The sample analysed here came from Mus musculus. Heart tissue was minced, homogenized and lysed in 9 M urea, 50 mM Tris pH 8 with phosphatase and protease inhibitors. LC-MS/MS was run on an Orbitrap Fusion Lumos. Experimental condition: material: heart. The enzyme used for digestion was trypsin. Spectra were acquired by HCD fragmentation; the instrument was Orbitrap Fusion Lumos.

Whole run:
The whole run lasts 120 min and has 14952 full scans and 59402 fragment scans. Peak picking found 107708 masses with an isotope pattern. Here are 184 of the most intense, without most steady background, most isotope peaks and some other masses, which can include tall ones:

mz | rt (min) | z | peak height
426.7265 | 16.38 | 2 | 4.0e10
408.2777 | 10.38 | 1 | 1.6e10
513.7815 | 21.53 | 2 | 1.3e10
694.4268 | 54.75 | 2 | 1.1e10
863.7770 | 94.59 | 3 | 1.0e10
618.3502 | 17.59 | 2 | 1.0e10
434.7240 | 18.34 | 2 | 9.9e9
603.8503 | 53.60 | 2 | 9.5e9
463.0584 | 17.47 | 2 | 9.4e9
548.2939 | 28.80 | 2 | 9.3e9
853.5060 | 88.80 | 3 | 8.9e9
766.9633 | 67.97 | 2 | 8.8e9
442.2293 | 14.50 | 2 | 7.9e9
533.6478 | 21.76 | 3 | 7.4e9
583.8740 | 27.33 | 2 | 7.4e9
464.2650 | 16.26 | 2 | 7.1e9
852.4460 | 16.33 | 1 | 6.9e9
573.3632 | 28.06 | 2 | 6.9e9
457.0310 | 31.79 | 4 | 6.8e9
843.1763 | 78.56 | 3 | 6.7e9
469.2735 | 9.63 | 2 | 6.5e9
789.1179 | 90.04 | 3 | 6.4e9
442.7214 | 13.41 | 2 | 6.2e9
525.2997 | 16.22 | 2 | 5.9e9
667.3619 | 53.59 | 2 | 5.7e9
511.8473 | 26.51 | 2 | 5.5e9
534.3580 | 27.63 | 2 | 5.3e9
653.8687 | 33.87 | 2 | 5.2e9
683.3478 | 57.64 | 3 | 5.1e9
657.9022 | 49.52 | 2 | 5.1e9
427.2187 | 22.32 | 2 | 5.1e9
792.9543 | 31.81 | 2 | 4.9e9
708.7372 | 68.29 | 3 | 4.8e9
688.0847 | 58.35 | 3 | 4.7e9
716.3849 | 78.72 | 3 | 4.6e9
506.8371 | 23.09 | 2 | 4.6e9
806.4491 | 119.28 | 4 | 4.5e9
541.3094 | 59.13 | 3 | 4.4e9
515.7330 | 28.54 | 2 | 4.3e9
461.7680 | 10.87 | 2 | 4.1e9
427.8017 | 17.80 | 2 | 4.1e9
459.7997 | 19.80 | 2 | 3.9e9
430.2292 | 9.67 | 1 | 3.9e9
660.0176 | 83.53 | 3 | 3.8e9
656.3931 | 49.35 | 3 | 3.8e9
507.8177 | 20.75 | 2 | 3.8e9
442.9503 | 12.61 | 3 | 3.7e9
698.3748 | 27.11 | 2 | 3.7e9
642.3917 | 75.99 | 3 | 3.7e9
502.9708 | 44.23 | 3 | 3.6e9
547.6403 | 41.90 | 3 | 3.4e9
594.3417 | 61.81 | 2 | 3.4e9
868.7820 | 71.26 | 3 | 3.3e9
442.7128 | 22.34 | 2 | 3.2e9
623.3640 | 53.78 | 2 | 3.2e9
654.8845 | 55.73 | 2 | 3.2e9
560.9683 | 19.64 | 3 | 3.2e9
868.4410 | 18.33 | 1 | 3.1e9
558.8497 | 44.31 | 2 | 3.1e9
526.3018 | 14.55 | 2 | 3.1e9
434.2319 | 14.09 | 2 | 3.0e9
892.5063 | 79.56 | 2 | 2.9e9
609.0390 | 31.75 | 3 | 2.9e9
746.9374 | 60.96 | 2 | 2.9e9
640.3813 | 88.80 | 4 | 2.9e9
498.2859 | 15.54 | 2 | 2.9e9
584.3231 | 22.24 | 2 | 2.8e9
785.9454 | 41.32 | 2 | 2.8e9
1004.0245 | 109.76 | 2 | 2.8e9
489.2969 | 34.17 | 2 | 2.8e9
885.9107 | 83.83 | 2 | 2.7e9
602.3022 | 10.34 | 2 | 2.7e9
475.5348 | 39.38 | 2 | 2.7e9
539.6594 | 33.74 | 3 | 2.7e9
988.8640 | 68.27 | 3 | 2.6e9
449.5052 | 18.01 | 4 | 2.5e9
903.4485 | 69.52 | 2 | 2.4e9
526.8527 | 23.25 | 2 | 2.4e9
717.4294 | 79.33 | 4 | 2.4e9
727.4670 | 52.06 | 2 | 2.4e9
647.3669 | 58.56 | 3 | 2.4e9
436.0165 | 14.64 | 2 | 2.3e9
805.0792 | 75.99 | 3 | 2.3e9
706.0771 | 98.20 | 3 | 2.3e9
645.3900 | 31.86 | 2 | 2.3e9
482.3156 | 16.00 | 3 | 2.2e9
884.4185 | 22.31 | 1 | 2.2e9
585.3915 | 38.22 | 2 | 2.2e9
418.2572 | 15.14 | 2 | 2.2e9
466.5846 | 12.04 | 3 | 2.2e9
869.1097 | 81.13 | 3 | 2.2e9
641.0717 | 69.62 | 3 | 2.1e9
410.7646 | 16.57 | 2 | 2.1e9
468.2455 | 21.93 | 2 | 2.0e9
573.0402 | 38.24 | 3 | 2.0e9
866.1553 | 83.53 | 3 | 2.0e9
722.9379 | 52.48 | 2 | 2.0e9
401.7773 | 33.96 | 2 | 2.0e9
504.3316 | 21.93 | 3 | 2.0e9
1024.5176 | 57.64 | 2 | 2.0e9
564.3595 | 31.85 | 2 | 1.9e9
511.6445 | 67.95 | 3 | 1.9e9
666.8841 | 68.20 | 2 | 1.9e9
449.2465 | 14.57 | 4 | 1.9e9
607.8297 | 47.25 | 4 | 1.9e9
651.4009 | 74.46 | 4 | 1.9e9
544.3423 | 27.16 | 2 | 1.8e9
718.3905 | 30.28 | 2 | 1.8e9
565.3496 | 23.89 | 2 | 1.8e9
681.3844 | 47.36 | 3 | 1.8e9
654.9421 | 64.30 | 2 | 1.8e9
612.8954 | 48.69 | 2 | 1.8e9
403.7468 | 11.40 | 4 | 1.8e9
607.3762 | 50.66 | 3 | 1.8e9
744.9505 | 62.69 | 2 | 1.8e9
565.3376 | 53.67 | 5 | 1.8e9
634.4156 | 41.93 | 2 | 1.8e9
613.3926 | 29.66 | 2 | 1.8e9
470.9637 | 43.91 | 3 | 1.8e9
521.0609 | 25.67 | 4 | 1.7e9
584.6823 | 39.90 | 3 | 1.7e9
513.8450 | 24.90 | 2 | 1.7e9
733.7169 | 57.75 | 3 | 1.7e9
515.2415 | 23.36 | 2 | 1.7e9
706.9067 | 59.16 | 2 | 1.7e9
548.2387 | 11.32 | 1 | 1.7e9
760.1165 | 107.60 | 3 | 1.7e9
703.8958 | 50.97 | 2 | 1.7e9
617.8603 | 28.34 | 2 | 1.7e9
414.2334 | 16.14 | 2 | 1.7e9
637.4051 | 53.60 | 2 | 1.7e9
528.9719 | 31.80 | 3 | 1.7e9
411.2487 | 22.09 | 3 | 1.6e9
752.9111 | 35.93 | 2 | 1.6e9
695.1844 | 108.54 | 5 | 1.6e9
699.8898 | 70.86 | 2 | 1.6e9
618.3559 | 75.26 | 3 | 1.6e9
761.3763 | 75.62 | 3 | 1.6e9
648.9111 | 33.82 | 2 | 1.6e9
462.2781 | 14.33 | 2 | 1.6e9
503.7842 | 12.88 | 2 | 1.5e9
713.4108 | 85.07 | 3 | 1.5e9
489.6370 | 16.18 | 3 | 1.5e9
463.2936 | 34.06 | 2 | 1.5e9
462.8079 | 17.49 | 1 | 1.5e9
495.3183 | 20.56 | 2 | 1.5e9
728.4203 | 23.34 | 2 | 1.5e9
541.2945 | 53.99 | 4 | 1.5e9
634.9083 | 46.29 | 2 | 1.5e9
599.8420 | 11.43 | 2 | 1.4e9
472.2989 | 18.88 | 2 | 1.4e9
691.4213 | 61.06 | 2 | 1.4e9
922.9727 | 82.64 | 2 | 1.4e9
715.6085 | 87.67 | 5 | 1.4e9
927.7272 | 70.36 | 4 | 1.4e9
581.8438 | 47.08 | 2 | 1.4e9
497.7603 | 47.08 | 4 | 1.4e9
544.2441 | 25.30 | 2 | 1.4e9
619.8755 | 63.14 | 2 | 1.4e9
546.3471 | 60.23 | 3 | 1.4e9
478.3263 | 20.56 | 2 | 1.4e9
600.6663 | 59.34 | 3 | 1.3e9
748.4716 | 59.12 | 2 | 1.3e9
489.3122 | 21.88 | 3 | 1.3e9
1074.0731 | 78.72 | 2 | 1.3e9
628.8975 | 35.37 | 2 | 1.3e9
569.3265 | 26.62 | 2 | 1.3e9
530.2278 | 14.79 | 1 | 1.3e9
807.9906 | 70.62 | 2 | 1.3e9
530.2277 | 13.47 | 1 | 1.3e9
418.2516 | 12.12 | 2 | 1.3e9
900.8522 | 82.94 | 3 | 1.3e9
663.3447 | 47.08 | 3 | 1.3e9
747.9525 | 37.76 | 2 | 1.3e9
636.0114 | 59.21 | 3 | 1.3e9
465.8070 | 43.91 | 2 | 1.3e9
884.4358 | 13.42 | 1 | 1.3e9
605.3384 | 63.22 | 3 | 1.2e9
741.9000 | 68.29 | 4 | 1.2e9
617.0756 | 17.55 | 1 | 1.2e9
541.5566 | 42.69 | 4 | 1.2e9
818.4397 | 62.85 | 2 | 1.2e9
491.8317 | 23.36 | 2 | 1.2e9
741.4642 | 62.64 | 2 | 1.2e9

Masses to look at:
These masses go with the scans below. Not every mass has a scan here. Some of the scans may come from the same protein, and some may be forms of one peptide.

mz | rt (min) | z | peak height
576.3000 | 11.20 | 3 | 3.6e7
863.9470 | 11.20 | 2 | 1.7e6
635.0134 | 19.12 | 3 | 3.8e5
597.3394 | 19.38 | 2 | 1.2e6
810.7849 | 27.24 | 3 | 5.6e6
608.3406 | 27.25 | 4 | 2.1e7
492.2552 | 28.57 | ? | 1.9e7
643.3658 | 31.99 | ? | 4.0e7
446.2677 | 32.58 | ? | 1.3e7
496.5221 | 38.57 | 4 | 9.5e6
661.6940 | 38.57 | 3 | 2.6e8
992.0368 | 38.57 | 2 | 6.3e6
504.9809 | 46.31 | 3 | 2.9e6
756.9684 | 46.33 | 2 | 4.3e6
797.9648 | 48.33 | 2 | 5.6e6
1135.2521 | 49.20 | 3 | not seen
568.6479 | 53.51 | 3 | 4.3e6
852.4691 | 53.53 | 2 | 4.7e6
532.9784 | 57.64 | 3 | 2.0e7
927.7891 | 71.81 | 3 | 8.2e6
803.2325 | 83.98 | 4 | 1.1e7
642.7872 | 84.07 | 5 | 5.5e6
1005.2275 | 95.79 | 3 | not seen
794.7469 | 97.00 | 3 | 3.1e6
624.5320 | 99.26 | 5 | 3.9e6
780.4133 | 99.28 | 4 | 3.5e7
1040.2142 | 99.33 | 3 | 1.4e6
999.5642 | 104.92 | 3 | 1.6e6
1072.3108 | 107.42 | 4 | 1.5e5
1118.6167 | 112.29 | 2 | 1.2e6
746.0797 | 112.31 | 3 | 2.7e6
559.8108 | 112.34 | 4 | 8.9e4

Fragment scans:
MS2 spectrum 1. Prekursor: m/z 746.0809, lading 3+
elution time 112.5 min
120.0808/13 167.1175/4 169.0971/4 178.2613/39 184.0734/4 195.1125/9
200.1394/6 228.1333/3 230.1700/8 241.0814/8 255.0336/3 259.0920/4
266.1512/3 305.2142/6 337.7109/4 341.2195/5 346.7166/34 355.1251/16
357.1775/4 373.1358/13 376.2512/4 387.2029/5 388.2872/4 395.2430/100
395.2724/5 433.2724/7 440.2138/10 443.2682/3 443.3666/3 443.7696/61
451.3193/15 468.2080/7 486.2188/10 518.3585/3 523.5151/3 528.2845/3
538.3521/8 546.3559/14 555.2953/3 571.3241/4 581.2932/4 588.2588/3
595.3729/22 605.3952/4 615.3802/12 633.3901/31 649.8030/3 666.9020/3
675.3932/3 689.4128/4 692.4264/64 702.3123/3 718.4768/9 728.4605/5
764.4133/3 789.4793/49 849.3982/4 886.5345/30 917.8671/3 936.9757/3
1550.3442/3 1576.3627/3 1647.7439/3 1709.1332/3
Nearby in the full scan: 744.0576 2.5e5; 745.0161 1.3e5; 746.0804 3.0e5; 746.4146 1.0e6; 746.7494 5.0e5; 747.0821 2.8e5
Labelled peaks: {"y(1)": 451.3193, "y(2)": 538.3521, "y(3)": 595.3729, "y(4)": 692.4264, "y(4) 2+": 346.7166, "y(5)": 789.4793, "y(5) 2+": 395.2430, "y(6)": 886.5345, "y(6) 2+": 443.7696, "b(2)": 259.0920, "b(3)": 373.1358, "b(4)": 486.2188, "b(7)": 849.3982, "y(4)-NH3": 675.3932, "y(4)-H2O 2+": 337.7109, "b(2)-H2O": 241.0814, "b(3)-H2O": 355.1251, "b(4)-H2O": 468.2080, "b(5)-H2O": 581.2932, "internal-PP-CO": 167.1175, "internal-AP": 169.0971, "internal-PP": 195.1125, "internal-NI-CO": 200.1394, "internal-NI": 228.1333, "internal-APP": 266.1512, "internal-NII": 341.2195, "internal-ENI": 357.1775, "immonium F": 120.0808, "cleaved tag": 305.2142}
Possible identities:
1. EENIIYSFLGLAPPPGSK(tmtpro) | almost certain, 99%
Source protein: SH3 domain-binding glutamic acid-rich protein (Sh3bgr, Q9WUZ7)

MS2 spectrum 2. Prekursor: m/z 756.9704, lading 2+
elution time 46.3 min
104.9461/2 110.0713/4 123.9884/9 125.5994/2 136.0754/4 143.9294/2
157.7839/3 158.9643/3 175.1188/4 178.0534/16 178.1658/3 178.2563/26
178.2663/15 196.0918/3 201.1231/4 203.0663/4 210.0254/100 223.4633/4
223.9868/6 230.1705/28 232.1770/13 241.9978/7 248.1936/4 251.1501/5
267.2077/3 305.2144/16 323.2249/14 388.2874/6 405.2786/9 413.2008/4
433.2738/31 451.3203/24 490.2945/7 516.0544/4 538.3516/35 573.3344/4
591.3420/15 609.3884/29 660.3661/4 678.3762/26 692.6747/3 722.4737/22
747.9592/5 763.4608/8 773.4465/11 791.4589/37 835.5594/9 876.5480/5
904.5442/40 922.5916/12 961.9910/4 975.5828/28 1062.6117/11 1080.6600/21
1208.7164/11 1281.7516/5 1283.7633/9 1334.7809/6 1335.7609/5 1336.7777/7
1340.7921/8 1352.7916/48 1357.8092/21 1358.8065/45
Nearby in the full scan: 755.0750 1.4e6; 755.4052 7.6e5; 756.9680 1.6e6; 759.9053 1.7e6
Labelled peaks: {"y(1)": 451.3203, "y(2)": 538.3516, "y(3)": 609.3884, "y(4)": 722.4737, "y(5)": 835.5594, "y(6)": 922.5916, "y(8)": 1080.6600, "b(1)": 433.2738, "b(2)": 490.2945, "b(3)": 591.3420, "b(4)": 678.3762, "b(5)": 791.4589, "b(6)": 904.5442, "b(7)": 975.5828, "b(8)": 1062.6117, "b(3)-H2O": 573.3344, "b(4)-H2O": 660.3661, "b(5)-H2O": 773.4465, "a(1)": 405.2786, "a(5)": 763.4608, "a(6)": 876.5480, "p-H2O 2+": 747.9592, "internal-SL": 201.1231, "cleaved tag": 305.2144}
Possible identities:
1. (tmtpro)-QGTSLLASK(tmtpro) | almost certain, 99%
Source protein: Microtubule-associated protein (Map4, A0A0G2JFH2)

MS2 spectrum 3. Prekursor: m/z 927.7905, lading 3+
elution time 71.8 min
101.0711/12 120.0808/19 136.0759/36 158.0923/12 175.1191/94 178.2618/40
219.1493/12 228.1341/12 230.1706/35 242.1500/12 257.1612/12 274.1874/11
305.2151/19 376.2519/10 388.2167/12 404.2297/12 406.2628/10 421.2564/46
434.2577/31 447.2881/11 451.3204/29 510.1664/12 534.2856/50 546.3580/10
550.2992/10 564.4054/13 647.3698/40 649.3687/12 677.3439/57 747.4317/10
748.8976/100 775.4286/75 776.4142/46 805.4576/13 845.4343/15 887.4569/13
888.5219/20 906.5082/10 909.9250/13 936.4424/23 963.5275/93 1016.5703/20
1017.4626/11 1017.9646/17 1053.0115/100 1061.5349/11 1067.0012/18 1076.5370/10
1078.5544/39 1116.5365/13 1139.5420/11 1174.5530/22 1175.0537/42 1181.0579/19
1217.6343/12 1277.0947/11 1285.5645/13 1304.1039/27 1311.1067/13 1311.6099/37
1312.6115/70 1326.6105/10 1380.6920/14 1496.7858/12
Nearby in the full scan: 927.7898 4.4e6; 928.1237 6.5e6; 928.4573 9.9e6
Labelled peaks: {"y(1)": 175.1191, "y(2)": 274.1874, "y(3)": 421.2564, "y(4)": 550.2992, "y(5)": 649.3687, "y(7)": 805.4576, "y(8)": 906.5082, "y(9)": 963.5275, "y(10)": 1078.5544, "y(13)": 1496.7858, "y(13) 2+": 748.8976, "y(18) 2+": 1053.0115, "y(21) 2+": 1174.5530, "b(1)": 434.2577, "b(4)": 677.3439, "b(5)": 776.4142, "b(6)": 936.4424, "b(9)": 1285.5645, "b(13) 2+": 909.9250, "b(16) 2+": 1017.4626, "b(17) 2+": 1067.0012, "b(18) 2+": 1116.5365, "b(19) 2+": 1181.0579, "y(1)-NH3": 158.0923, "y(2)-NH3": 257.1612, "y(3)-NH3": 404.2297, "y(10)-NH3": 1061.5349, "y(11)-NH3": 1217.6343, "y(12)-NH3": 1380.6920, "a(1)": 406.2628, "internal-C(cam)YAD": 510.1664, "immonium F": 120.0808, "immonium Y": 136.0759, "cleaved tag": 305.2151, "b(16) 2+ iso1": 1017.9646, "y(21) 2+ iso1": 1175.0537}
Possible identities:
1. (tmtpro)-EAGDVC(cam)YADVYRDGTGVVEFVR | almost certain, 99%
Source protein: Serine/arginine-rich splicing factor 1 (Srsf1, Q6PDM2)

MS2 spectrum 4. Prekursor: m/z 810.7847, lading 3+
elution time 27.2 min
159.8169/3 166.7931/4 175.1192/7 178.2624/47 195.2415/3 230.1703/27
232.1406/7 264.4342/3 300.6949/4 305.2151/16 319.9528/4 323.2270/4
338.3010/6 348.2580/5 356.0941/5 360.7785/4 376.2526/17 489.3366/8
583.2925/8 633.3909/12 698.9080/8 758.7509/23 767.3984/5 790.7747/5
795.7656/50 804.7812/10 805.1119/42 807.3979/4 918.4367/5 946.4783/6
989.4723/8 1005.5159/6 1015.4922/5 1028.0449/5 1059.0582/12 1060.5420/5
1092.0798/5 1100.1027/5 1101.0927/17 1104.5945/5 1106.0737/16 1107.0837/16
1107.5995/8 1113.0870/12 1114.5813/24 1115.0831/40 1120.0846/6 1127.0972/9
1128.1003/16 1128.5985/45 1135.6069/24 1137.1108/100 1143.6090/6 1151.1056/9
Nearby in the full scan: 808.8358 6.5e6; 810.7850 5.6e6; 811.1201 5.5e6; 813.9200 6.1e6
Labelled peaks: {"y(1)": 175.1192, "y(2)": 232.1406, "y(11) 2+": 583.2925, "y(16) 2+": 1028.0449, "b(1)": 376.2526, "b(2)": 489.3366, "b(6) 2+": 633.3909, "b(7) 2+": 698.9080, "b(15) 2+": 1100.1027, "y(9)-NH3": 946.4783, "a(1)": 348.2580, "p-H2O 3+": 804.7812, "p-NH3 3+": 805.1119, "cleaved tag": 305.2151}
Possible identities:
1. (tmtpro)-ALSK(tmtpro)QEMASASSSQR(me2)GR | less likely, 35%
Source protein: Heterogeneous nuclear ribonucleoprotein A1 (Hnrnpa1, P49312), if the peptide is right

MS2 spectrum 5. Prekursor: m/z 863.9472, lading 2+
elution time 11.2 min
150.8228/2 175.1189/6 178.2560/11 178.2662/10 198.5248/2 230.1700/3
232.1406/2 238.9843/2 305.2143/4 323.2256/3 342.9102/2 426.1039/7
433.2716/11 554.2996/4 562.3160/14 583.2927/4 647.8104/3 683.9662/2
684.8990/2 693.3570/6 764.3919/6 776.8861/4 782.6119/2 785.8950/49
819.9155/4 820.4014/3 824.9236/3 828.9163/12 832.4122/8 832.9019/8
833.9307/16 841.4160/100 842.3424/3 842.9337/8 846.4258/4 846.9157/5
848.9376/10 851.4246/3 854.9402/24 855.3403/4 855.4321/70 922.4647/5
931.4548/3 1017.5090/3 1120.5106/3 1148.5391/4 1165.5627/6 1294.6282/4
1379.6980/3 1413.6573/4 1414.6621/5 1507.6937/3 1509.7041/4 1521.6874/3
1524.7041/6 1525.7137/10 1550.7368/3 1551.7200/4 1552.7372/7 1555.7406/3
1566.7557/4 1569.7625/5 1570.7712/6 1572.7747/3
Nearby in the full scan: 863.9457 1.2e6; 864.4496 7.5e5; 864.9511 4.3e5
Labelled peaks: {"y(1)": 175.1189, "y(2)": 232.1406, "y(11)": 1165.5627, "y(11) 2+": 583.2927, "y(12)": 1294.6282, "y(12) 2+": 647.8104, "b(1)": 433.2716, "b(2)": 562.3160, "b(3)": 693.3570, "b(4)": 764.3919, "b(5)": 851.4246, "b(6)": 922.4647, "b(12) 2+": 776.8861, "y(10)-NH3": 1017.5090, "y(11)-NH3": 1148.5391, "p-H2O 2+": 854.9402, "p-NH3 2+": 855.4321, "cleaved tag": 305.2143}
Possible identities:
1. (tmtpro)-QEMASASSSQR(me2)GR | highly likely, 85%
Source protein: Heterogeneous nuclear ribonucleoprotein A1 (Hnrnpa1, P49312)

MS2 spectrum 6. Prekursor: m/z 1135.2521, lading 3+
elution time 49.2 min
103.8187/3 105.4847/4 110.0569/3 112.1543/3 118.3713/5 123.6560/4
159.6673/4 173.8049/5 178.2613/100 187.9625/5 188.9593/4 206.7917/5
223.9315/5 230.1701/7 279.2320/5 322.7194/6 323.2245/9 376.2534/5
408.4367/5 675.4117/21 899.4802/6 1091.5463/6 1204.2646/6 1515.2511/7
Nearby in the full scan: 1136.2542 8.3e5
Labelled peaks: none
Possible identities: unassigned

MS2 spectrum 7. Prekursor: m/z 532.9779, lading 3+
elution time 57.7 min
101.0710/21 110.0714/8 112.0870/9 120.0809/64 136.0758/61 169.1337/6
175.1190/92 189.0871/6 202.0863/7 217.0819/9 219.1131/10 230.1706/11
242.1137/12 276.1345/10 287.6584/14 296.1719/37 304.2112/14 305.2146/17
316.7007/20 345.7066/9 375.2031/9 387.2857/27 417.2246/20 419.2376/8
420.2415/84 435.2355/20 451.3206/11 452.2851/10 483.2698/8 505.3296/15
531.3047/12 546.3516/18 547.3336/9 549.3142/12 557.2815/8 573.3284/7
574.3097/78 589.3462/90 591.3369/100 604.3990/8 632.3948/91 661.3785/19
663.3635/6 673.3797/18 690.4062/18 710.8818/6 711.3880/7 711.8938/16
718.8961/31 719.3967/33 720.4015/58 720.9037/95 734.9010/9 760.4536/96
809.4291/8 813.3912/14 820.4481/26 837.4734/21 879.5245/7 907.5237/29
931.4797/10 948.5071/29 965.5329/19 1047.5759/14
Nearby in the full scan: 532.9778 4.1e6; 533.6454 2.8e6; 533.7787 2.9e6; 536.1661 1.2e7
Labelled peaks: {"y(1)": 175.1190, "y(4)": 591.3369, "y(4) 2+": 296.1719, "y(5)": 690.4062, "y(5) 2+": 345.7066, "y(6)": 837.4734, "y(6) 2+": 419.2376, "y(7)": 965.5329, "y(7) 2+": 483.2698, "y(9) 2+": 589.3462, "b(1)": 420.2415, "b(3)": 632.3948, "b(4)": 760.4536, "b(5)": 907.5237, "y(4)-H2O": 573.3284, "y(4)-NH3": 574.3097, "y(4)-NH3 2+": 287.6584, "y(5)-NH3": 673.3797, "y(6)-NH3": 820.4481, "y(7)-NH3": 948.5071, "y(8)-NH3": 1047.5759, "a(2)": 505.3296, "a(3)": 604.3990, "a(5)": 879.5245, "internal-QF": 276.1345, "internal-VQF": 375.2031, "internal-PYR": 417.2246, "immonium Q": 101.0710, "immonium R-NH3": 112.0870, "immonium F": 120.0809, "immonium Y": 136.0758, "cleaved tag": 305.2146}
Possible identities:
1. (tmtpro)-DIVQFVPYRR | almost certain, 99%
Source protein: Copine-1 (Cpne1, Q8C166)

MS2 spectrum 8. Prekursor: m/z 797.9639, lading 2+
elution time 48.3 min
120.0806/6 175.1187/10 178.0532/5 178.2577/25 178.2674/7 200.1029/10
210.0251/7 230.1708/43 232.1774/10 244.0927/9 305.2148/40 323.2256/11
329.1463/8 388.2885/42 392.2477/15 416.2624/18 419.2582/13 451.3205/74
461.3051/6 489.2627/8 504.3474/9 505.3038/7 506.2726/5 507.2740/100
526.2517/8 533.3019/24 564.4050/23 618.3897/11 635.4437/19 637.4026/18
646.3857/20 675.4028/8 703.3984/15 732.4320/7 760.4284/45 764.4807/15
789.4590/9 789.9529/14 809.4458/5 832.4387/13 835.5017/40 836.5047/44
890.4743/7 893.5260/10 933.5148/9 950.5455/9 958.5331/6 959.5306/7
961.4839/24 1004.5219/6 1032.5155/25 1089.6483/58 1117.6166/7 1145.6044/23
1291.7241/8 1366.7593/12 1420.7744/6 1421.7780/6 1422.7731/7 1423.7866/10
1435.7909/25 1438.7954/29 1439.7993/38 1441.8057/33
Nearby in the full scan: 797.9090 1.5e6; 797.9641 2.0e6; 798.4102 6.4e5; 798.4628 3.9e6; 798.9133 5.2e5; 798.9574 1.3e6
Labelled peaks: {"y(1)": 451.3205, "y(2)": 637.4026, "y(4)": 835.5017, "b(1)": 419.2582, "b(2)": 533.3019, "b(3)": 646.3857, "b(4)": 760.4284, "b(6)": 958.5331, "a(2)": 505.3038, "a(3)": 618.3897, "a(4)": 732.4320, "p-NH3 2+": 789.4590, "cleaved tag": 305.2148}
Possible identities:
1. (tmtpro)-NNLNPTWK(tmtpro) | almost certain, 99%
Source protein: Copine-1 (Cpne1, Q8C166)
Likely interfering peptide: (tmtpro)-SDPVEEAIK(tmtpro) [z=2] - b(2) 507.2740, y(2) 564.4050, y(3) 635.4437, b(4) 703.3984, y(4) 764.4807, b(5) 832.4387, y(5) 893.5260, b(6) 961.4839, b(7) 1032.5155, y(7) 1089.6483, b(8) 1145.6044

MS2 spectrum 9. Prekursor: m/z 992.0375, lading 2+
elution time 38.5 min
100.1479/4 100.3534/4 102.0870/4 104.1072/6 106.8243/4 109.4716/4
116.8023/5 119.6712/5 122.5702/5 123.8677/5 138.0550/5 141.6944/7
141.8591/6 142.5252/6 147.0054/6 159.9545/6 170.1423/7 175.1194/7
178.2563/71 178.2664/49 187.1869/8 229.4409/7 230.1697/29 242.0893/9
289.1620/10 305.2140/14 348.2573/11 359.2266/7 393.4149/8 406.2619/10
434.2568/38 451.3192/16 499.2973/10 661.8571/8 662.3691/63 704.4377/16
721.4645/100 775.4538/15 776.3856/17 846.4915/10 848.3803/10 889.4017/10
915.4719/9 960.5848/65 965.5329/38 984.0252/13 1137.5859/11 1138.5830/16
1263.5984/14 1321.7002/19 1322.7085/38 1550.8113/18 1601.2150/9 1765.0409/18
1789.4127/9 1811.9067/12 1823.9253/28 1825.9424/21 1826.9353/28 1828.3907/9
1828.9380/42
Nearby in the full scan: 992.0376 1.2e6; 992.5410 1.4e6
Labelled peaks: {"y(1)": 451.3192, "y(3)": 721.4645, "y(5)": 965.5329, "y(7)": 1137.5859, "y(9)": 1321.7002, "b(1)": 434.2568, "b(3)": 662.3691, "b(4)": 775.4538, "b(5)": 846.4915, "y(3)-NH3": 704.4377, "a(1)": 406.2619, "cleaved tag": 305.2140}
Possible identities:
1. (tmtpro)-ELDIAGDEDNRK(tmtpro) | almost certain, 99%
Source protein: SH3 domain-binding glutamic acid-rich protein (Sh3bgr, Q9WUZ7)

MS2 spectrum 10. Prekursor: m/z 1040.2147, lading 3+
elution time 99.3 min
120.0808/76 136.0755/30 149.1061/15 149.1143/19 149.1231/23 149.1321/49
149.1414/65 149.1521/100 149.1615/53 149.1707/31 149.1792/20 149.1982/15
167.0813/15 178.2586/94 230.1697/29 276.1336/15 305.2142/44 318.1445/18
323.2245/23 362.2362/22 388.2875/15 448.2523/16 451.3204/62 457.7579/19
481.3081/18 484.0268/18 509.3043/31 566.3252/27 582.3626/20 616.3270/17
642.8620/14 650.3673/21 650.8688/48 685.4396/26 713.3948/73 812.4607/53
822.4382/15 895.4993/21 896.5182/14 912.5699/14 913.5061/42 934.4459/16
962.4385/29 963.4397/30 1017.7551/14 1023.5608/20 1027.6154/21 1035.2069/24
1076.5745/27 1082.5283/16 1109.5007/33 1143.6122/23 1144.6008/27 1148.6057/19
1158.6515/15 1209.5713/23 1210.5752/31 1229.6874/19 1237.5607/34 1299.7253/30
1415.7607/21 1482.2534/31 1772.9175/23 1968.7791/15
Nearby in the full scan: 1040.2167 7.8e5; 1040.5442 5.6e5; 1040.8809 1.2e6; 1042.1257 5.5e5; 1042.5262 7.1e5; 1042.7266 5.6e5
Labelled peaks: {"y(1)": 451.3204, "y(5)": 912.5699, "y(9)": 1299.7253, "y(9) 2+": 650.3673, "b(1)": 362.2362, "b(2)": 509.3043, "b(3)": 566.3252, "b(4)": 713.3948, "b(5)": 812.4607, "b(6)": 913.5061, "b(7)": 1076.5745, "b(6)-H2O": 895.4993, "a(2)": 481.3081, "immonium F": 120.0808, "immonium Y": 136.0755, "cleaved tag": 305.2142}
Possible identities:
1. (tmtpro)-GFGFVTYATVEEVDAAMNARPHK(tmtpro) | almost certain, 99%
Source protein: Heterogeneous nuclear ribonucleoprotein A1 (Hnrnpa1, P49312)

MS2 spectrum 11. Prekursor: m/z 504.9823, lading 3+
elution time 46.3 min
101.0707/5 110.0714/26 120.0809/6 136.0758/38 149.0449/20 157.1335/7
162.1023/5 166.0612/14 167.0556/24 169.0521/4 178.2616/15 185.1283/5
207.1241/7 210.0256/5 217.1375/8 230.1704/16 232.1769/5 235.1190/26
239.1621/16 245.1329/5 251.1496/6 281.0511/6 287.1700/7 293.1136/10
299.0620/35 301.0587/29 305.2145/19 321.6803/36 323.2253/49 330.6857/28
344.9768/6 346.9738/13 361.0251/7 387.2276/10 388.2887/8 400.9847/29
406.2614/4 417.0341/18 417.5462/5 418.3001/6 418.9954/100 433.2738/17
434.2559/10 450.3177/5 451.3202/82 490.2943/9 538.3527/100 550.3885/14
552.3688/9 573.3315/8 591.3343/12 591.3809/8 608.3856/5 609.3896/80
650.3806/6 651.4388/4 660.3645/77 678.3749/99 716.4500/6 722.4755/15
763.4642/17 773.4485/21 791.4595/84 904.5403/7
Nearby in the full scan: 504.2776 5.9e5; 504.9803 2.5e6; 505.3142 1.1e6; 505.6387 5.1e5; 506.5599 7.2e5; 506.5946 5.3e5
Same neutral mass as scan 2, at another charge and at about the same time. The peaks in common include scan 2's b(2), b(4), b(5), b(6), y(1), y(2), y(3) and y(4).
Labelled peaks: {"y(1)": 451.3202, "y(2)": 538.3527, "y(3)": 609.3896, "y(4)": 722.4755, "b(1)": 433.2738, "b(2)": 490.2943, "b(4)": 678.3749, "b(5)": 791.4595, "b(6)": 904.5403, "y(3)-H2O": 591.3809, "b(3)-H2O": 573.3315, "b(4)-H2O": 660.3645, "b(5)-H2O": 773.4485, "a(4)": 650.3806, "a(5)": 763.4642, "internal-LA-CO": 157.1335, "internal-LA": 185.1283, "immonium Q": 101.0707, "cleaved tag": 305.2145}
Possible identities:
1. (tmtpro)-QGTSLLASK(tmtpro) | almost certain, 99%
Source protein: Microtubule-associated protein (Map4, A0A0G2JFH2)

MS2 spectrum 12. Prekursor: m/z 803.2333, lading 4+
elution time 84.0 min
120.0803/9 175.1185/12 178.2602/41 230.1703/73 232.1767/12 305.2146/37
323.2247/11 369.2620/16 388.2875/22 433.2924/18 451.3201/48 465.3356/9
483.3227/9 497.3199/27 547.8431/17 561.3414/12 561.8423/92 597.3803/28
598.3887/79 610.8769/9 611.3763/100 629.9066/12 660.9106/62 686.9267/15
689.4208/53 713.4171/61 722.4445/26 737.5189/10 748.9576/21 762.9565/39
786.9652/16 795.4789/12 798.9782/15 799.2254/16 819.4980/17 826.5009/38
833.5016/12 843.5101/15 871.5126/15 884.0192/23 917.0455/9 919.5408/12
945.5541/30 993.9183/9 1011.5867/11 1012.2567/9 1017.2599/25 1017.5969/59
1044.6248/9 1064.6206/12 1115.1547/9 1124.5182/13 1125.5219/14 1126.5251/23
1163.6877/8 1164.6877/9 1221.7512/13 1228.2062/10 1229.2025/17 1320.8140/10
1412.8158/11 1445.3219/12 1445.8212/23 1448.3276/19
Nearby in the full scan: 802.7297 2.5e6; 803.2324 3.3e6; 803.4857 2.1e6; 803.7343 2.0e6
Labelled peaks: {"y(1)": 451.3201, "y(2)": 598.3887, "y(3)": 713.4171, "y(4)": 826.5009, "y(5) 2+": 629.9066, "y(6) 2+": 686.9267, "y(7) 2+": 722.4445, "y(8) 2+": 786.9652, "y(9) 2+": 843.5101, "y(10) 2+": 917.0455, "y(11) 2+": 945.5541, "y(13) 2+": 1044.6248, "b(1)": 737.5189, "b(1) 2+": 369.2620, "b(2) 2+": 433.2924, "b(3) 2+": 497.3199, "b(4) 2+": 561.8423, "b(5)": 1221.7512, "b(5) 2+": 611.3763, "b(6)": 1320.8140, "b(6) 2+": 660.9106, "b(7) 2+": 689.4208, "b(8) 2+": 762.9565, "b(9) 2+": 819.4980, "b(10) 2+": 884.0192, "b(11) 2+": 919.5408, "b(13) 3+": 795.4789, "b(15) 3+": 871.5126, "y(16)-H2O 2+": 1228.2062, "p-NH3 4+": 798.9782, "immonium F": 120.0803, "cleaved tag": 305.2146, "p-NH3 4+ iso1": 799.2254}
Possible identities:
1. (tmtpro)-K(tmtpro)QQEVVGFLEANK(tmtpro)IDFK(tmtpro) | almost certain, 99%
Source protein: SH3 domain-binding glutamic acid-rich protein (Sh3bgr, Q9WUZ7)

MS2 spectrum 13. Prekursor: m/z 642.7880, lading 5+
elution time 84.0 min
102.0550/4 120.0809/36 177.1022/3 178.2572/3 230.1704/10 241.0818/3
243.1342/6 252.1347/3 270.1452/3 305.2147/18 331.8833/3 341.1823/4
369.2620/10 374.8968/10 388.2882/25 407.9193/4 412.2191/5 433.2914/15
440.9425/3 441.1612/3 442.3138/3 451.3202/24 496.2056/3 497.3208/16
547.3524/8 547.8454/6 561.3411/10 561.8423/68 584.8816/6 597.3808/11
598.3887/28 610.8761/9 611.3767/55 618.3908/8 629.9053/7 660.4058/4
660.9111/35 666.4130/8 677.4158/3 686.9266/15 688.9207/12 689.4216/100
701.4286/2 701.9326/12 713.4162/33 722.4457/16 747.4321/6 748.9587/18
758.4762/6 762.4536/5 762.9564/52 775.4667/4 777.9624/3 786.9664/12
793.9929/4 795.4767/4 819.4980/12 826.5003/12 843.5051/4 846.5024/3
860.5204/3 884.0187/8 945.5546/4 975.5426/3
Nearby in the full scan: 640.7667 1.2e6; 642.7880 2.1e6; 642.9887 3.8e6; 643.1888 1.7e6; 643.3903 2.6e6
The same neutral mass as scan 12, in a different charge state and at about the same time. Shared peaks include scan 12's y(3), y(4), y(5) 2+, y(6) 2+, y(7) 2+, y(8) 2+, y(9) 2+ and y(11) 2+.
Labelled peaks: {"y(1)": 451.3202, "y(2)": 598.3887, "y(3)": 713.4162, "y(4)": 826.5003, "y(5) 2+": 629.9053, "y(6) 2+": 686.9266, "y(7) 2+": 722.4457, "y(8) 2+": 786.9664, "y(9) 2+": 843.5051, "y(11) 2+": 945.5546, "b(1) 2+": 369.2620, "b(2) 2+": 433.2914, "b(3) 2+": 497.3208, "b(4) 2+": 561.8423, "b(5) 2+": 611.3767, "b(6) 2+": 660.9111, "b(7) 2+": 689.4216, "b(8) 2+": 762.9564, "b(9) 2+": 819.4980, "b(10) 2+": 884.0187, "b(13) 3+": 795.4767, "y(8)-H2O 2+": 777.9624, "internal-LE": 243.1342, "internal-NK(tmtpro)": 547.3524, "internal-ANK(tmtpro)": 618.3908, "internal-EANK(tmtpro)": 747.4321, "internal-NK(tmtpro)ID": 775.4667, "immonium E": 102.0550, "immonium F": 120.0809, "cleaved tag": 305.2147}
Possible identities:
1. (tmtpro)-K(tmtpro)QQEVVGFLEANK(tmtpro)IDFK(tmtpro) | almost certain, 99%
Source protein: SH3 domain-binding glutamic acid-rich protein (Sh3bgr, Q9WUZ7)

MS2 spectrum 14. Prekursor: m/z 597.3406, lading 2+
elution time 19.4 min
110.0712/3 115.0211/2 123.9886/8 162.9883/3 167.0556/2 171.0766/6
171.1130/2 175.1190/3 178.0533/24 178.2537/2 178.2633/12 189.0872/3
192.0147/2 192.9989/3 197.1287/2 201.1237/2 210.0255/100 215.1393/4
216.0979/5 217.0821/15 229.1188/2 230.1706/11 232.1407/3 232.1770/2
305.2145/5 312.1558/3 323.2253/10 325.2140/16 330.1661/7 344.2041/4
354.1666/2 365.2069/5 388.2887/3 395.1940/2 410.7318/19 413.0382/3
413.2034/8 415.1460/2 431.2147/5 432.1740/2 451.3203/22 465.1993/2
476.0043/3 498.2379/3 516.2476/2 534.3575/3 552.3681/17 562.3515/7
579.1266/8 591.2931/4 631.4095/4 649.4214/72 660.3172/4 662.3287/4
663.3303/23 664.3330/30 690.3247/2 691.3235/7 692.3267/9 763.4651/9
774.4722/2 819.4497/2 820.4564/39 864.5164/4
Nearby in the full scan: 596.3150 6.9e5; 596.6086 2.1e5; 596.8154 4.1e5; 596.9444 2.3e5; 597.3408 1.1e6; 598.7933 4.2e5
Labelled peaks: {"y(1)": 451.3203, "y(2)": 552.3681, "y(3)": 649.4214, "y(4)": 763.4651, "y(5)": 864.5164, "b(2)": 217.0821, "b(3)": 330.1661, "b(4)": 431.2147, "y(2)-H2O": 534.3575, "y(3)-H2O": 631.4095, "b(3)-H2O": 312.1558, "b(4)-H2O": 413.2034, "a(2)": 189.0872, "cleaved tag": 305.2145}
Possible identities:
1. TDITNPTK(tmtpro) | almost certain, 99%
Source protein: Microtubule-associated protein (Map4, A0A0G2JFH2)

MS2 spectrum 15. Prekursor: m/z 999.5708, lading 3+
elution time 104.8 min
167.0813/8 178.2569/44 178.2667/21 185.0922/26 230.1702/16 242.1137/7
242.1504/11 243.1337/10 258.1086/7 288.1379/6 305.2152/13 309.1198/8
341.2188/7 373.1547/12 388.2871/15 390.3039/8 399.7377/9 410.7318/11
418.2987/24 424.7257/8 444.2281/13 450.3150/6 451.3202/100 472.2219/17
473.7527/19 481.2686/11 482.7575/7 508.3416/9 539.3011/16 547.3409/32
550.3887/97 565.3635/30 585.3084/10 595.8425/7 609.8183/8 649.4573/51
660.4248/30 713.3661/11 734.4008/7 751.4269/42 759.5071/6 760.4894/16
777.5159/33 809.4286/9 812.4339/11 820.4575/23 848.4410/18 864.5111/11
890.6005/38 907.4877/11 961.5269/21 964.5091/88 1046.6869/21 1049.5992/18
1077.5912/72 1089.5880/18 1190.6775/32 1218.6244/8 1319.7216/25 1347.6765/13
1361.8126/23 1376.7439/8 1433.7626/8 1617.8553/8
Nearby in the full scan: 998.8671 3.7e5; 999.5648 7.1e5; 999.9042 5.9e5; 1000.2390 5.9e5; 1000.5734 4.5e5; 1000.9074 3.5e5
Labelled peaks: {"y(1)": 451.3202, "y(2)": 550.3887, "y(3)": 649.4573, "y(4)": 777.5159, "y(5)": 890.6005, "y(7)": 1046.6869, "y(10)": 1361.8126, "b(1)": 418.2987, "b(2)": 547.3409, "b(3)": 660.4248, "b(4)": 820.4575, "b(5)": 907.4877, "b(6)": 964.5091, "b(7)": 1077.5912, "b(8)": 1190.6775, "b(9)": 1319.7216, "b(10)": 1376.7439, "b(11)": 1433.7626, "y(4)-H2O": 759.5071, "y(4)-NH3": 760.4894, "b(13)-H2O": 1617.8553, "a(1)": 390.3039, "a(7)": 1049.5992, "internal-PS-H2O": 167.0813, "internal-PS": 185.0922, "internal-LQ": 242.1504, "internal-EL": 243.1337, "internal-MGV": 288.1379, "internal-VLQ": 341.2188, "internal-PSMG": 373.1547, "internal-PSMGV": 472.2219, "internal-PSMGVL": 585.3084, "cleaved tag": 305.2152}
Possible identities:
1. (tmtpro)-IELC(cam)SGLLEGGTTPSMGVLQVVK(tmtpro) | highly likely, 90%
Source protein: Copper homeostasis protein cutC homolog (Cutc, Q9D8X1)

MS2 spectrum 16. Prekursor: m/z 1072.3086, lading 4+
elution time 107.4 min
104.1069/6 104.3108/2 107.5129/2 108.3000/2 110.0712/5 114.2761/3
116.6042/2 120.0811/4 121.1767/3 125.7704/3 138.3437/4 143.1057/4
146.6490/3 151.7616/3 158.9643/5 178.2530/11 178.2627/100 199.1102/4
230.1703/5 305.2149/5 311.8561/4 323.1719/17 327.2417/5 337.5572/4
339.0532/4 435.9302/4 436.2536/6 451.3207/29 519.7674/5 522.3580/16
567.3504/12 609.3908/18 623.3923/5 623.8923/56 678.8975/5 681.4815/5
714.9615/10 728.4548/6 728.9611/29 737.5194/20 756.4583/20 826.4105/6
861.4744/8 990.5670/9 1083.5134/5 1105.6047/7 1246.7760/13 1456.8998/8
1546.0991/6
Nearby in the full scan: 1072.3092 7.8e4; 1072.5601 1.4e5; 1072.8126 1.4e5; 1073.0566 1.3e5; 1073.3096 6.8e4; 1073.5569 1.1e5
Labelled peaks: {"y(1)": 451.3207, "y(2)": 522.3580, "y(3)": 609.3908, "y(4)": 756.4583, "y(6)": 990.5670, "b(1)": 737.5194, "b(5) 2+": 567.3504, "b(6)": 1246.7760, "b(6) 2+": 623.8923, "b(8) 2+": 728.9611, "internal-PPQ": 323.1719, "internal-LPPQ": 436.2536, "immonium F": 120.0811, "cleaved tag": 305.2149}
Possible identities:
1. (tmtpro)-K(tmtpro)PQNGIPLPPQIFNEEQYC(cam)GDFDSFFSAK(tmtpro) | highly likely, 90%
Source protein: SH3 domain-binding glutamic acid-rich protein (Sh3bgr, Q9WUZ7)

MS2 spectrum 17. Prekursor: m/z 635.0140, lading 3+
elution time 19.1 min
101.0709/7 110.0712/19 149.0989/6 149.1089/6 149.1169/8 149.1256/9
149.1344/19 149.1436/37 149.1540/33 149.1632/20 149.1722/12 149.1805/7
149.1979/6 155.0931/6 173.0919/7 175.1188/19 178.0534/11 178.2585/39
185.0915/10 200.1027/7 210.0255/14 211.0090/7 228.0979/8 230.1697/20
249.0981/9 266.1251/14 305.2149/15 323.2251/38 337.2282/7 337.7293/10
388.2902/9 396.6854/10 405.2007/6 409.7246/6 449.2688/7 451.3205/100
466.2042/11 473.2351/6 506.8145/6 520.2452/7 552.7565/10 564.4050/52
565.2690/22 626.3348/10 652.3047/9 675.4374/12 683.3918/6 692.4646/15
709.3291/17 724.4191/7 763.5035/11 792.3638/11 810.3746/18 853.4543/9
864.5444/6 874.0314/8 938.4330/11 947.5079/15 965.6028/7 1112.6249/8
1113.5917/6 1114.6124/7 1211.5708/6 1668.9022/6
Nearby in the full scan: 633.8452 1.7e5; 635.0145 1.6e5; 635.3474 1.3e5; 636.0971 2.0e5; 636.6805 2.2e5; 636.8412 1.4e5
Labelled peaks: {"y(1)": 451.3205, "y(2)": 564.4050, "y(3)": 692.4646, "y(4)": 763.5035, "y(5)": 864.5444, "y(6)": 965.6028, "b(2)": 266.1251, "b(4)": 466.2042, "b(5)": 565.2690, "b(6)": 652.3047, "b(7)": 709.3291, "b(8)": 810.3746, "b(9)": 938.4330, "b(10) 2+": 520.2452, "b(12)": 1211.5708, "y(3)-NH3": 675.4374, "b(2)-NH3": 249.0981, "b(8)-H2O": 792.3638, "b(8)-H2O 2+": 396.6854, "internal-TA": 173.0919, "internal-QA": 200.1027, "immonium Q": 101.0709, "immonium H": 110.0712, "cleaved tag": 305.2149}
Possible identities:
1. HQAEVSGTQTTAQLK(tmtpro) | almost certain, 99%
Source protein: Neuronal cell adhesion molecule (Nrcam, Q810U4)

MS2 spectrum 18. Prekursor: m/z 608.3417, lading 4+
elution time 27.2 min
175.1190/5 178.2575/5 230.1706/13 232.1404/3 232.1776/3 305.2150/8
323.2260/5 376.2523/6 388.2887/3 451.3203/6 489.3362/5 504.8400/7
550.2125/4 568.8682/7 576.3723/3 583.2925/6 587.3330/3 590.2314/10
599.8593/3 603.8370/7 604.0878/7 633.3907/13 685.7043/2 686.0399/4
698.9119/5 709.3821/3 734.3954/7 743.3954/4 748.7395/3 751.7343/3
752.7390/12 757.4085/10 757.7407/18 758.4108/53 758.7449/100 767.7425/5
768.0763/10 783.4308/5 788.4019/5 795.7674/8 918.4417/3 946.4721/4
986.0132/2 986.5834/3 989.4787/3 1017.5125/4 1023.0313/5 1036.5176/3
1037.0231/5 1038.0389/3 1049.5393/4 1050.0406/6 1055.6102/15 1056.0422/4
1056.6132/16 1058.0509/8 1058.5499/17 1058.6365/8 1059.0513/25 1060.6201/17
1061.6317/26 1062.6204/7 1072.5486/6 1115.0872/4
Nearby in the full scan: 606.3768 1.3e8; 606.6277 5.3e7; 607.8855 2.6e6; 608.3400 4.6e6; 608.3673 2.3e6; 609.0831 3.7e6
Against scan 5, the neutral mass is about 703.46 Da heavier. Recurring here: scan 5's y(1), y(2) and y(11) 2+.
Labelled peaks: {"y(1)": 175.1190, "y(2)": 232.1404, "y(11) 2+": 583.2925, "y(16) 3+": 685.7043, "b(1)": 376.2523, "b(2)": 489.3362, "b(3)": 576.3723, "b(4) 2+": 504.8400, "b(5) 2+": 568.8682, "b(6) 2+": 633.3907, "b(7) 2+": 698.9119, "y(7)-NH3": 788.4019, "y(9)-NH3": 946.4721, "y(10)-NH3": 1017.5125, "p-H2O 4+": 603.8370, "p-NH3 4+": 604.0878, "cleaved tag": 305.2150, "y(16) 3+ iso1": 686.0399}
Possible identities:
1. (tmtpro)-ALSK(tmtpro)QEMASASSSQR(me2)GR | more likely than not, 80%
Source protein: Heterogeneous nuclear ribonucleoprotein A1 (Hnrnpa1, P49312), if the peptide is right

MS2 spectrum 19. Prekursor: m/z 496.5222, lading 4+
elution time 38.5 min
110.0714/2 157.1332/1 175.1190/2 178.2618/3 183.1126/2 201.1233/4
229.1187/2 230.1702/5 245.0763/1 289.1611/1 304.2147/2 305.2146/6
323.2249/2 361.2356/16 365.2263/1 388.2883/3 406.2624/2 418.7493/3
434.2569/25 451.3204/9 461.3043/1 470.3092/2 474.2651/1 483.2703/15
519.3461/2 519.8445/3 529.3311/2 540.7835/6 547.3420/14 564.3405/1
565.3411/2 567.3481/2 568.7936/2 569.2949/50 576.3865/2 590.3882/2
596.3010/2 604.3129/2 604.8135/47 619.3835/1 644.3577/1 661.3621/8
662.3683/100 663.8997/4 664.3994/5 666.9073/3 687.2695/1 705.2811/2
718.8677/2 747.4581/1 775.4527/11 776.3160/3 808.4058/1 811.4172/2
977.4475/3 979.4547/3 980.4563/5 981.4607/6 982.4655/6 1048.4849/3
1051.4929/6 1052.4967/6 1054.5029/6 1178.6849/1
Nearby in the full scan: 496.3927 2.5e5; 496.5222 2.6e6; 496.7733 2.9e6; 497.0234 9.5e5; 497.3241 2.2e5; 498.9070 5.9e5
The same neutral mass as scan 9, at another charge and at about the same time. Shared peaks include scan 9's b(1), b(3), b(4) and y(1).
Labelled peaks: {"y(1)": 451.3204, "y(2) 2+": 304.2147, "y(3) 2+": 361.2356, "y(4) 2+": 418.7493, "y(5) 2+": 483.2703, "y(6) 2+": 540.7835, "y(7) 2+": 569.2949, "y(8) 2+": 604.8135, "y(9) 2+": 661.3621, "y(10) 2+": 718.8677, "b(1)": 434.2569, "b(2)": 547.3420, "b(3)": 662.3683, "b(4)": 775.4527, "y(5)-H2O 2+": 474.2651, "y(8)-NH3 2+": 596.3010, "b(2)-H2O": 529.3311, "b(3)-H2O": 644.3577, "a(1)": 406.2624, "a(2)": 519.3461, "a(4)": 747.4581, "internal-LD-CO": 201.1233, "internal-LD": 229.1187, "internal-DE": 245.0763, "cleaved tag": 305.2146}
Possible identities:
1. (tmtpro)-ELDIAGDEDNRK(tmtpro) | almost certain, 99%
Source protein: SH3 domain-binding glutamic acid-rich protein (Sh3bgr, Q9WUZ7)

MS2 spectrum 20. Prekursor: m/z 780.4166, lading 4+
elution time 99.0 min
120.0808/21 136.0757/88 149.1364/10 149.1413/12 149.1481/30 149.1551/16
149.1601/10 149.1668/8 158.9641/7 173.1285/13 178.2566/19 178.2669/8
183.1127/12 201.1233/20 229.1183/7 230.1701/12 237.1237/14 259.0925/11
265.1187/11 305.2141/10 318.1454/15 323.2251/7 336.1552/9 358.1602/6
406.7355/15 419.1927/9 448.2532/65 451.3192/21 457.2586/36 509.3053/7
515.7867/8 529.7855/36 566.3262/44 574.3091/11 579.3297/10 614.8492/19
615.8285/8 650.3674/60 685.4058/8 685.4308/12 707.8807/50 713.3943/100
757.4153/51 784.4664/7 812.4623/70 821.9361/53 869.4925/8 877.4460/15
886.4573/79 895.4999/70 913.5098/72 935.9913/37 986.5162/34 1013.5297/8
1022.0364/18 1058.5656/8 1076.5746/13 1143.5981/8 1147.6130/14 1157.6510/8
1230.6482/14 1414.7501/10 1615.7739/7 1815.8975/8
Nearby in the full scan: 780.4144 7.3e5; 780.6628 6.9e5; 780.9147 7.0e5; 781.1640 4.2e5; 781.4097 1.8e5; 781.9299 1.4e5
Same neutral mass as scan 10, in a different charge state and at about the same time. The peaks in common include scan 10's b(2), b(3), b(4), b(5), b(6), b(7), y(1) and y(9) 2+.
Labelled peaks: {"y(1)": 451.3192, "y(3)": 685.4308, "y(7)": 1157.6510, "y(7) 2+": 579.3297, "y(8) 2+": 614.8492, "y(9) 2+": 650.3674, "y(10)": 1414.7501, "y(10) 2+": 707.8807, "y(11) 2+": 757.4153, "y(12) 2+": 821.9361, "y(13) 2+": 886.4573, "y(14) 2+": 935.9913, "y(15) 2+": 986.5162, "y(16) 2+": 1022.0364, "b(2)": 509.3053, "b(3)": 566.3262, "b(4)": 713.3943, "b(5)": 812.4623, "b(6)": 913.5098, "b(7)": 1076.5746, "b(8)": 1147.6130, "y(13)-H2O 2+": 877.4460, "y(16)-NH3 2+": 1013.5297, "b(6)-H2O": 895.4999, "b(7)-H2O": 1058.5656, "b(9)-H2O": 1230.6482, "a(5)": 784.4664, "internal-VT-CO": 173.1285, "internal-VT-H2O": 183.1127, "internal-VT": 201.1233, "internal-VE": 229.1183, "internal-TY-CO": 237.1237, "internal-EE": 259.0925, "internal-TY": 265.1187, "internal-TYA-H2O": 318.1454, "internal-TYA": 336.1552, "internal-VEE": 358.1602, "immonium F": 120.0808, "immonium Y": 136.0757, "cleaved tag": 305.2141}
Possible identities:
1. (tmtpro)-GFGFVTYATVEEVDAAMNARPHK(tmtpro) | almost certain, 99%
Source protein: Heterogeneous nuclear ribonucleoprotein A1 (Hnrnpa1, P49312)

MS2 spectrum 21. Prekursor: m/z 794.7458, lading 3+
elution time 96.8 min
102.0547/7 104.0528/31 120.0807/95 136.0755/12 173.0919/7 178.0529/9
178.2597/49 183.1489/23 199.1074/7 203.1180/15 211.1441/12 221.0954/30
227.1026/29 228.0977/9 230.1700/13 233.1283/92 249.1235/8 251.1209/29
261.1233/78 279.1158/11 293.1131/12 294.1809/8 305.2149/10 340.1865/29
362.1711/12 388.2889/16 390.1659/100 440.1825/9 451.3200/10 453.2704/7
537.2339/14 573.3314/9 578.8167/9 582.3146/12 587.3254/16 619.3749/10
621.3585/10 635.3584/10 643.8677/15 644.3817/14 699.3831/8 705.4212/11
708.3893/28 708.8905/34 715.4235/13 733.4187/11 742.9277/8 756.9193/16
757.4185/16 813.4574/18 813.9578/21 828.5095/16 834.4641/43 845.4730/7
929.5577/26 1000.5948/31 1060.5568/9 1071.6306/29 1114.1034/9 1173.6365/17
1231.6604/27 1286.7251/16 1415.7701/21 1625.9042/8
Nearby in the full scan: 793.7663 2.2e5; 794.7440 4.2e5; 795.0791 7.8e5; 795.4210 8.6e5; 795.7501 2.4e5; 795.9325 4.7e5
Labelled peaks: none
Possible identities: no peptide assigned

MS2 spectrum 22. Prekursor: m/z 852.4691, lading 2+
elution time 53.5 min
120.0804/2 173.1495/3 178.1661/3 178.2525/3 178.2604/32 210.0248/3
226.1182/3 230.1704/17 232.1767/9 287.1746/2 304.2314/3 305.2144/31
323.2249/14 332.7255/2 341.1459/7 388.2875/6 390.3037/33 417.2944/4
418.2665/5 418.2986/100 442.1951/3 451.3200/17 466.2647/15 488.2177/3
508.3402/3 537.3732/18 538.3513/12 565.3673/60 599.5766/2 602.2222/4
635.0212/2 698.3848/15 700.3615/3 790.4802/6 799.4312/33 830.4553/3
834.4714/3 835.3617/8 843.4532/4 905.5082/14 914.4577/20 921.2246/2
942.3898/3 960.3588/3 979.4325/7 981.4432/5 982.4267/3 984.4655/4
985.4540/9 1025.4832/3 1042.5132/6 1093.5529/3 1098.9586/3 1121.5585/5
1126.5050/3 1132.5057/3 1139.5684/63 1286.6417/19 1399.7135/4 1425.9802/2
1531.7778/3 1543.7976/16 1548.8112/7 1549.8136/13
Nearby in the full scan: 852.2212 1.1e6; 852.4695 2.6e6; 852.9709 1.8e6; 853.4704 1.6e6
Labelled peaks: {"y(1)": 451.3200, "y(2)": 538.3513, "y(3)": 698.3848, "y(4)": 799.4312, "y(5)": 914.4577, "y(6)": 1042.5132, "y(7)": 1139.5684, "y(8)": 1286.6417, "b(1)": 418.2986, "b(2)": 565.3673, "b(4)": 790.4802, "b(5)": 905.5082, "y(6)-NH3": 1025.4832, "y(7)-H2O": 1121.5585, "a(1)": 390.3037, "a(2)": 537.3732, "internal-PQ": 226.1182, "internal-PQD": 341.1459, "internal-PQDT": 442.1951, "internal-FPQD": 488.2177, "internal-PQDTC(cam)": 602.2222, "immonium F": 120.0804, "cleaved tag": 305.2144}
Possible identities:
1. (tmtpro)-LFPQDTC(cam)SK(tmtpro) | almost certain, 99%
Source protein: Microtubule-associated protein (Map4, A0A0G2JFH2)

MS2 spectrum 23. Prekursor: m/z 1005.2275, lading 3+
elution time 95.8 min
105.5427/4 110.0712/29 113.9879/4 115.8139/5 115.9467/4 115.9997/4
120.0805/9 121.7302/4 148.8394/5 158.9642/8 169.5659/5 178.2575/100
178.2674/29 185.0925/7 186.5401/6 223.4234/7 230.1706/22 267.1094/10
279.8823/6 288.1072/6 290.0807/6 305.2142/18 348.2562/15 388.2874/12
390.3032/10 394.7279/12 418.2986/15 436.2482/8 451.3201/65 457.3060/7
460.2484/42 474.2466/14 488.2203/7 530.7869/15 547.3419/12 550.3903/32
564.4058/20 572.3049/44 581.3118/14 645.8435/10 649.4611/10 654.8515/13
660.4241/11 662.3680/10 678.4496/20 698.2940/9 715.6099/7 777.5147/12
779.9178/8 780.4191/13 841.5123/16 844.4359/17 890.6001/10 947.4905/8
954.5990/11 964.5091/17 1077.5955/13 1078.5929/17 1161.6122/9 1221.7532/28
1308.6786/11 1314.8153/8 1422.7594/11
Labelled peaks: {"y(1)": 451.3201, "y(2)": 550.3903, "y(3)": 649.4611, "y(4)": 777.5147, "y(5)": 890.6001, "b(1)": 418.2986, "b(2)": 547.3419, "b(3)": 660.4241, "b(6)": 964.5091, "b(7)": 1077.5955, "a(1)": 390.3032, "internal-PSM(ox)GV": 488.2203, "cleaved tag": 305.2142, "b(7) iso1": 1078.5929}
Possible identities:
1. (tmtpro)-IELC(cam)SGLLEGGTTPSM(ox)GVLQVVK(tmtpro) with an M+1 precursor | highly likely, 85%
2. (tmtpro)-IELC(cam)SGLLEGGTTP(ox)SMGVLQVVK(tmtpro) with an M+1 precursor | less likely, 5%
Same sequence; the site is what is uncertain.
Source protein: Copper homeostasis protein cutC homolog (Cutc, Q9D8X1)

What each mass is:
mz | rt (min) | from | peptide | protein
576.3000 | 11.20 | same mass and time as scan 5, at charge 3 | (tmtpro)-QEMASASSSQR(me2)GR | Hnrnpa1
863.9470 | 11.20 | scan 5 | (tmtpro)-QEMASASSSQR(me2)GR | Hnrnpa1
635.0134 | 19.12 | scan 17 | HQAEVSGTQTTAQLK(tmtpro) | Nrcam
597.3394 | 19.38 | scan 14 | TDITNPTK(tmtpro) | Map4
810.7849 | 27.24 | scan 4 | (tmtpro)-ALSK(tmtpro)QEMASASSSQR(me2)GR (only a guess) | Hnrnpa1, if the peptide is right
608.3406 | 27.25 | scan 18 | (tmtpro)-ALSK(tmtpro)QEMASASSSQR(me2)GR (uncertain) | Hnrnpa1, if the peptide is right
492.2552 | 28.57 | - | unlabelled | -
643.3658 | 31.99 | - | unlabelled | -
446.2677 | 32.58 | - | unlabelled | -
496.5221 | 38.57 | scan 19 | (tmtpro)-ELDIAGDEDNRK(tmtpro) | Sh3bgr
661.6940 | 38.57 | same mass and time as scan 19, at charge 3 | (tmtpro)-ELDIAGDEDNRK(tmtpro) | Sh3bgr
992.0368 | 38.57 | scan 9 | (tmtpro)-ELDIAGDEDNRK(tmtpro) | Sh3bgr
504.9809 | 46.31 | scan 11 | (tmtpro)-QGTSLLASK(tmtpro) | Map4
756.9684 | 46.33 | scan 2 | (tmtpro)-QGTSLLASK(tmtpro) | Map4
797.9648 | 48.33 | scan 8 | (tmtpro)-NNLNPTWK(tmtpro) | Cpne1
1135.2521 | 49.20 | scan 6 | unlabelled | -
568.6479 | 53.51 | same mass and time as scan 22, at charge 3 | (tmtpro)-LFPQDTC(cam)SK(tmtpro) | Map4
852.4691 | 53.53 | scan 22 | (tmtpro)-LFPQDTC(cam)SK(tmtpro) | Map4
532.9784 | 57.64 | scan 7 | (tmtpro)-DIVQFVPYRR | Cpne1
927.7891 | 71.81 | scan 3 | (tmtpro)-EAGDVC(cam)YADVYRDGTGVVEFVR | Srsf1
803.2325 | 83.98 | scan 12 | (tmtpro)-K(tmtpro)QQEVVGFLEANK(tmtpro)IDFK(tmtpro) | Sh3bgr
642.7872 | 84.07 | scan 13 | (tmtpro)-K(tmtpro)QQEVVGFLEANK(tmtpro)IDFK(tmtpro) | Sh3bgr
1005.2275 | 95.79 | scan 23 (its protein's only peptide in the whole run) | (tmtpro)-IELC(cam)SGLLEGGTTPSM(ox)GVLQVVK(tmtpro) with an M+1 precursor (site uncertain) | Cutc (rests on one peptide)
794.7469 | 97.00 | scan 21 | unlabelled | -
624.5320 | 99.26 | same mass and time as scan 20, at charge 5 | (tmtpro)-GFGFVTYATVEEVDAAMNARPHK(tmtpro) | Hnrnpa1
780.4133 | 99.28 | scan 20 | (tmtpro)-GFGFVTYATVEEVDAAMNARPHK(tmtpro) | Hnrnpa1
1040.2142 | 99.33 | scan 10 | (tmtpro)-GFGFVTYATVEEVDAAMNARPHK(tmtpro) | Hnrnpa1
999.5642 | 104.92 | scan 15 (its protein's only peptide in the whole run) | (tmtpro)-IELC(cam)SGLLEGGTTPSMGVLQVVK(tmtpro) | Cutc (rests on one peptide)
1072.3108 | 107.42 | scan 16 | (tmtpro)-K(tmtpro)PQNGIPLPPQIFNEEQYC(cam)GDFDSFFSAK(tmtpro) | Sh3bgr
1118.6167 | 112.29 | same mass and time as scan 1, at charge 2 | EENIIYSFLGLAPPPGSK(tmtpro) | Sh3bgr
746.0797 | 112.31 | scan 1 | EENIIYSFLGLAPPPGSK(tmtpro) | Sh3bgr
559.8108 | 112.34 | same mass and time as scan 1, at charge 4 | EENIIYSFLGLAPPPGSK(tmtpro) | Sh3bgr

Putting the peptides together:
- Scans 1, 9, 12, 13, 16 and 19: 4 peptides of SH3 domain-binding glutamic acid-rich protein (Sh3bgr, Q9WUZ7). These scans cover residues 19-47 and 58-104 of its 214 residues.
- Scans 2, 11, 14 and 22: 3 peptides of Microtubule-associated protein (Map4, A0A0G2JFH2). These scans cover residues 358-366, 707-714 and 792-800 of its 1441 residues.
- Scans 5, 10 and 20: 2 peptides of Heterogeneous nuclear ribonucleoprotein A1 (Hnrnpa1, P49312). These scans cover residues 56-78 and 184-196 of its 320 residues. Scans 4 and 18 may belong here too.
- Scans 7 and 8: 2 peptides of Copine-1 (Cpne1, Q8C166). These scans cover residues 182-189 and 478-487 of its 536 residues.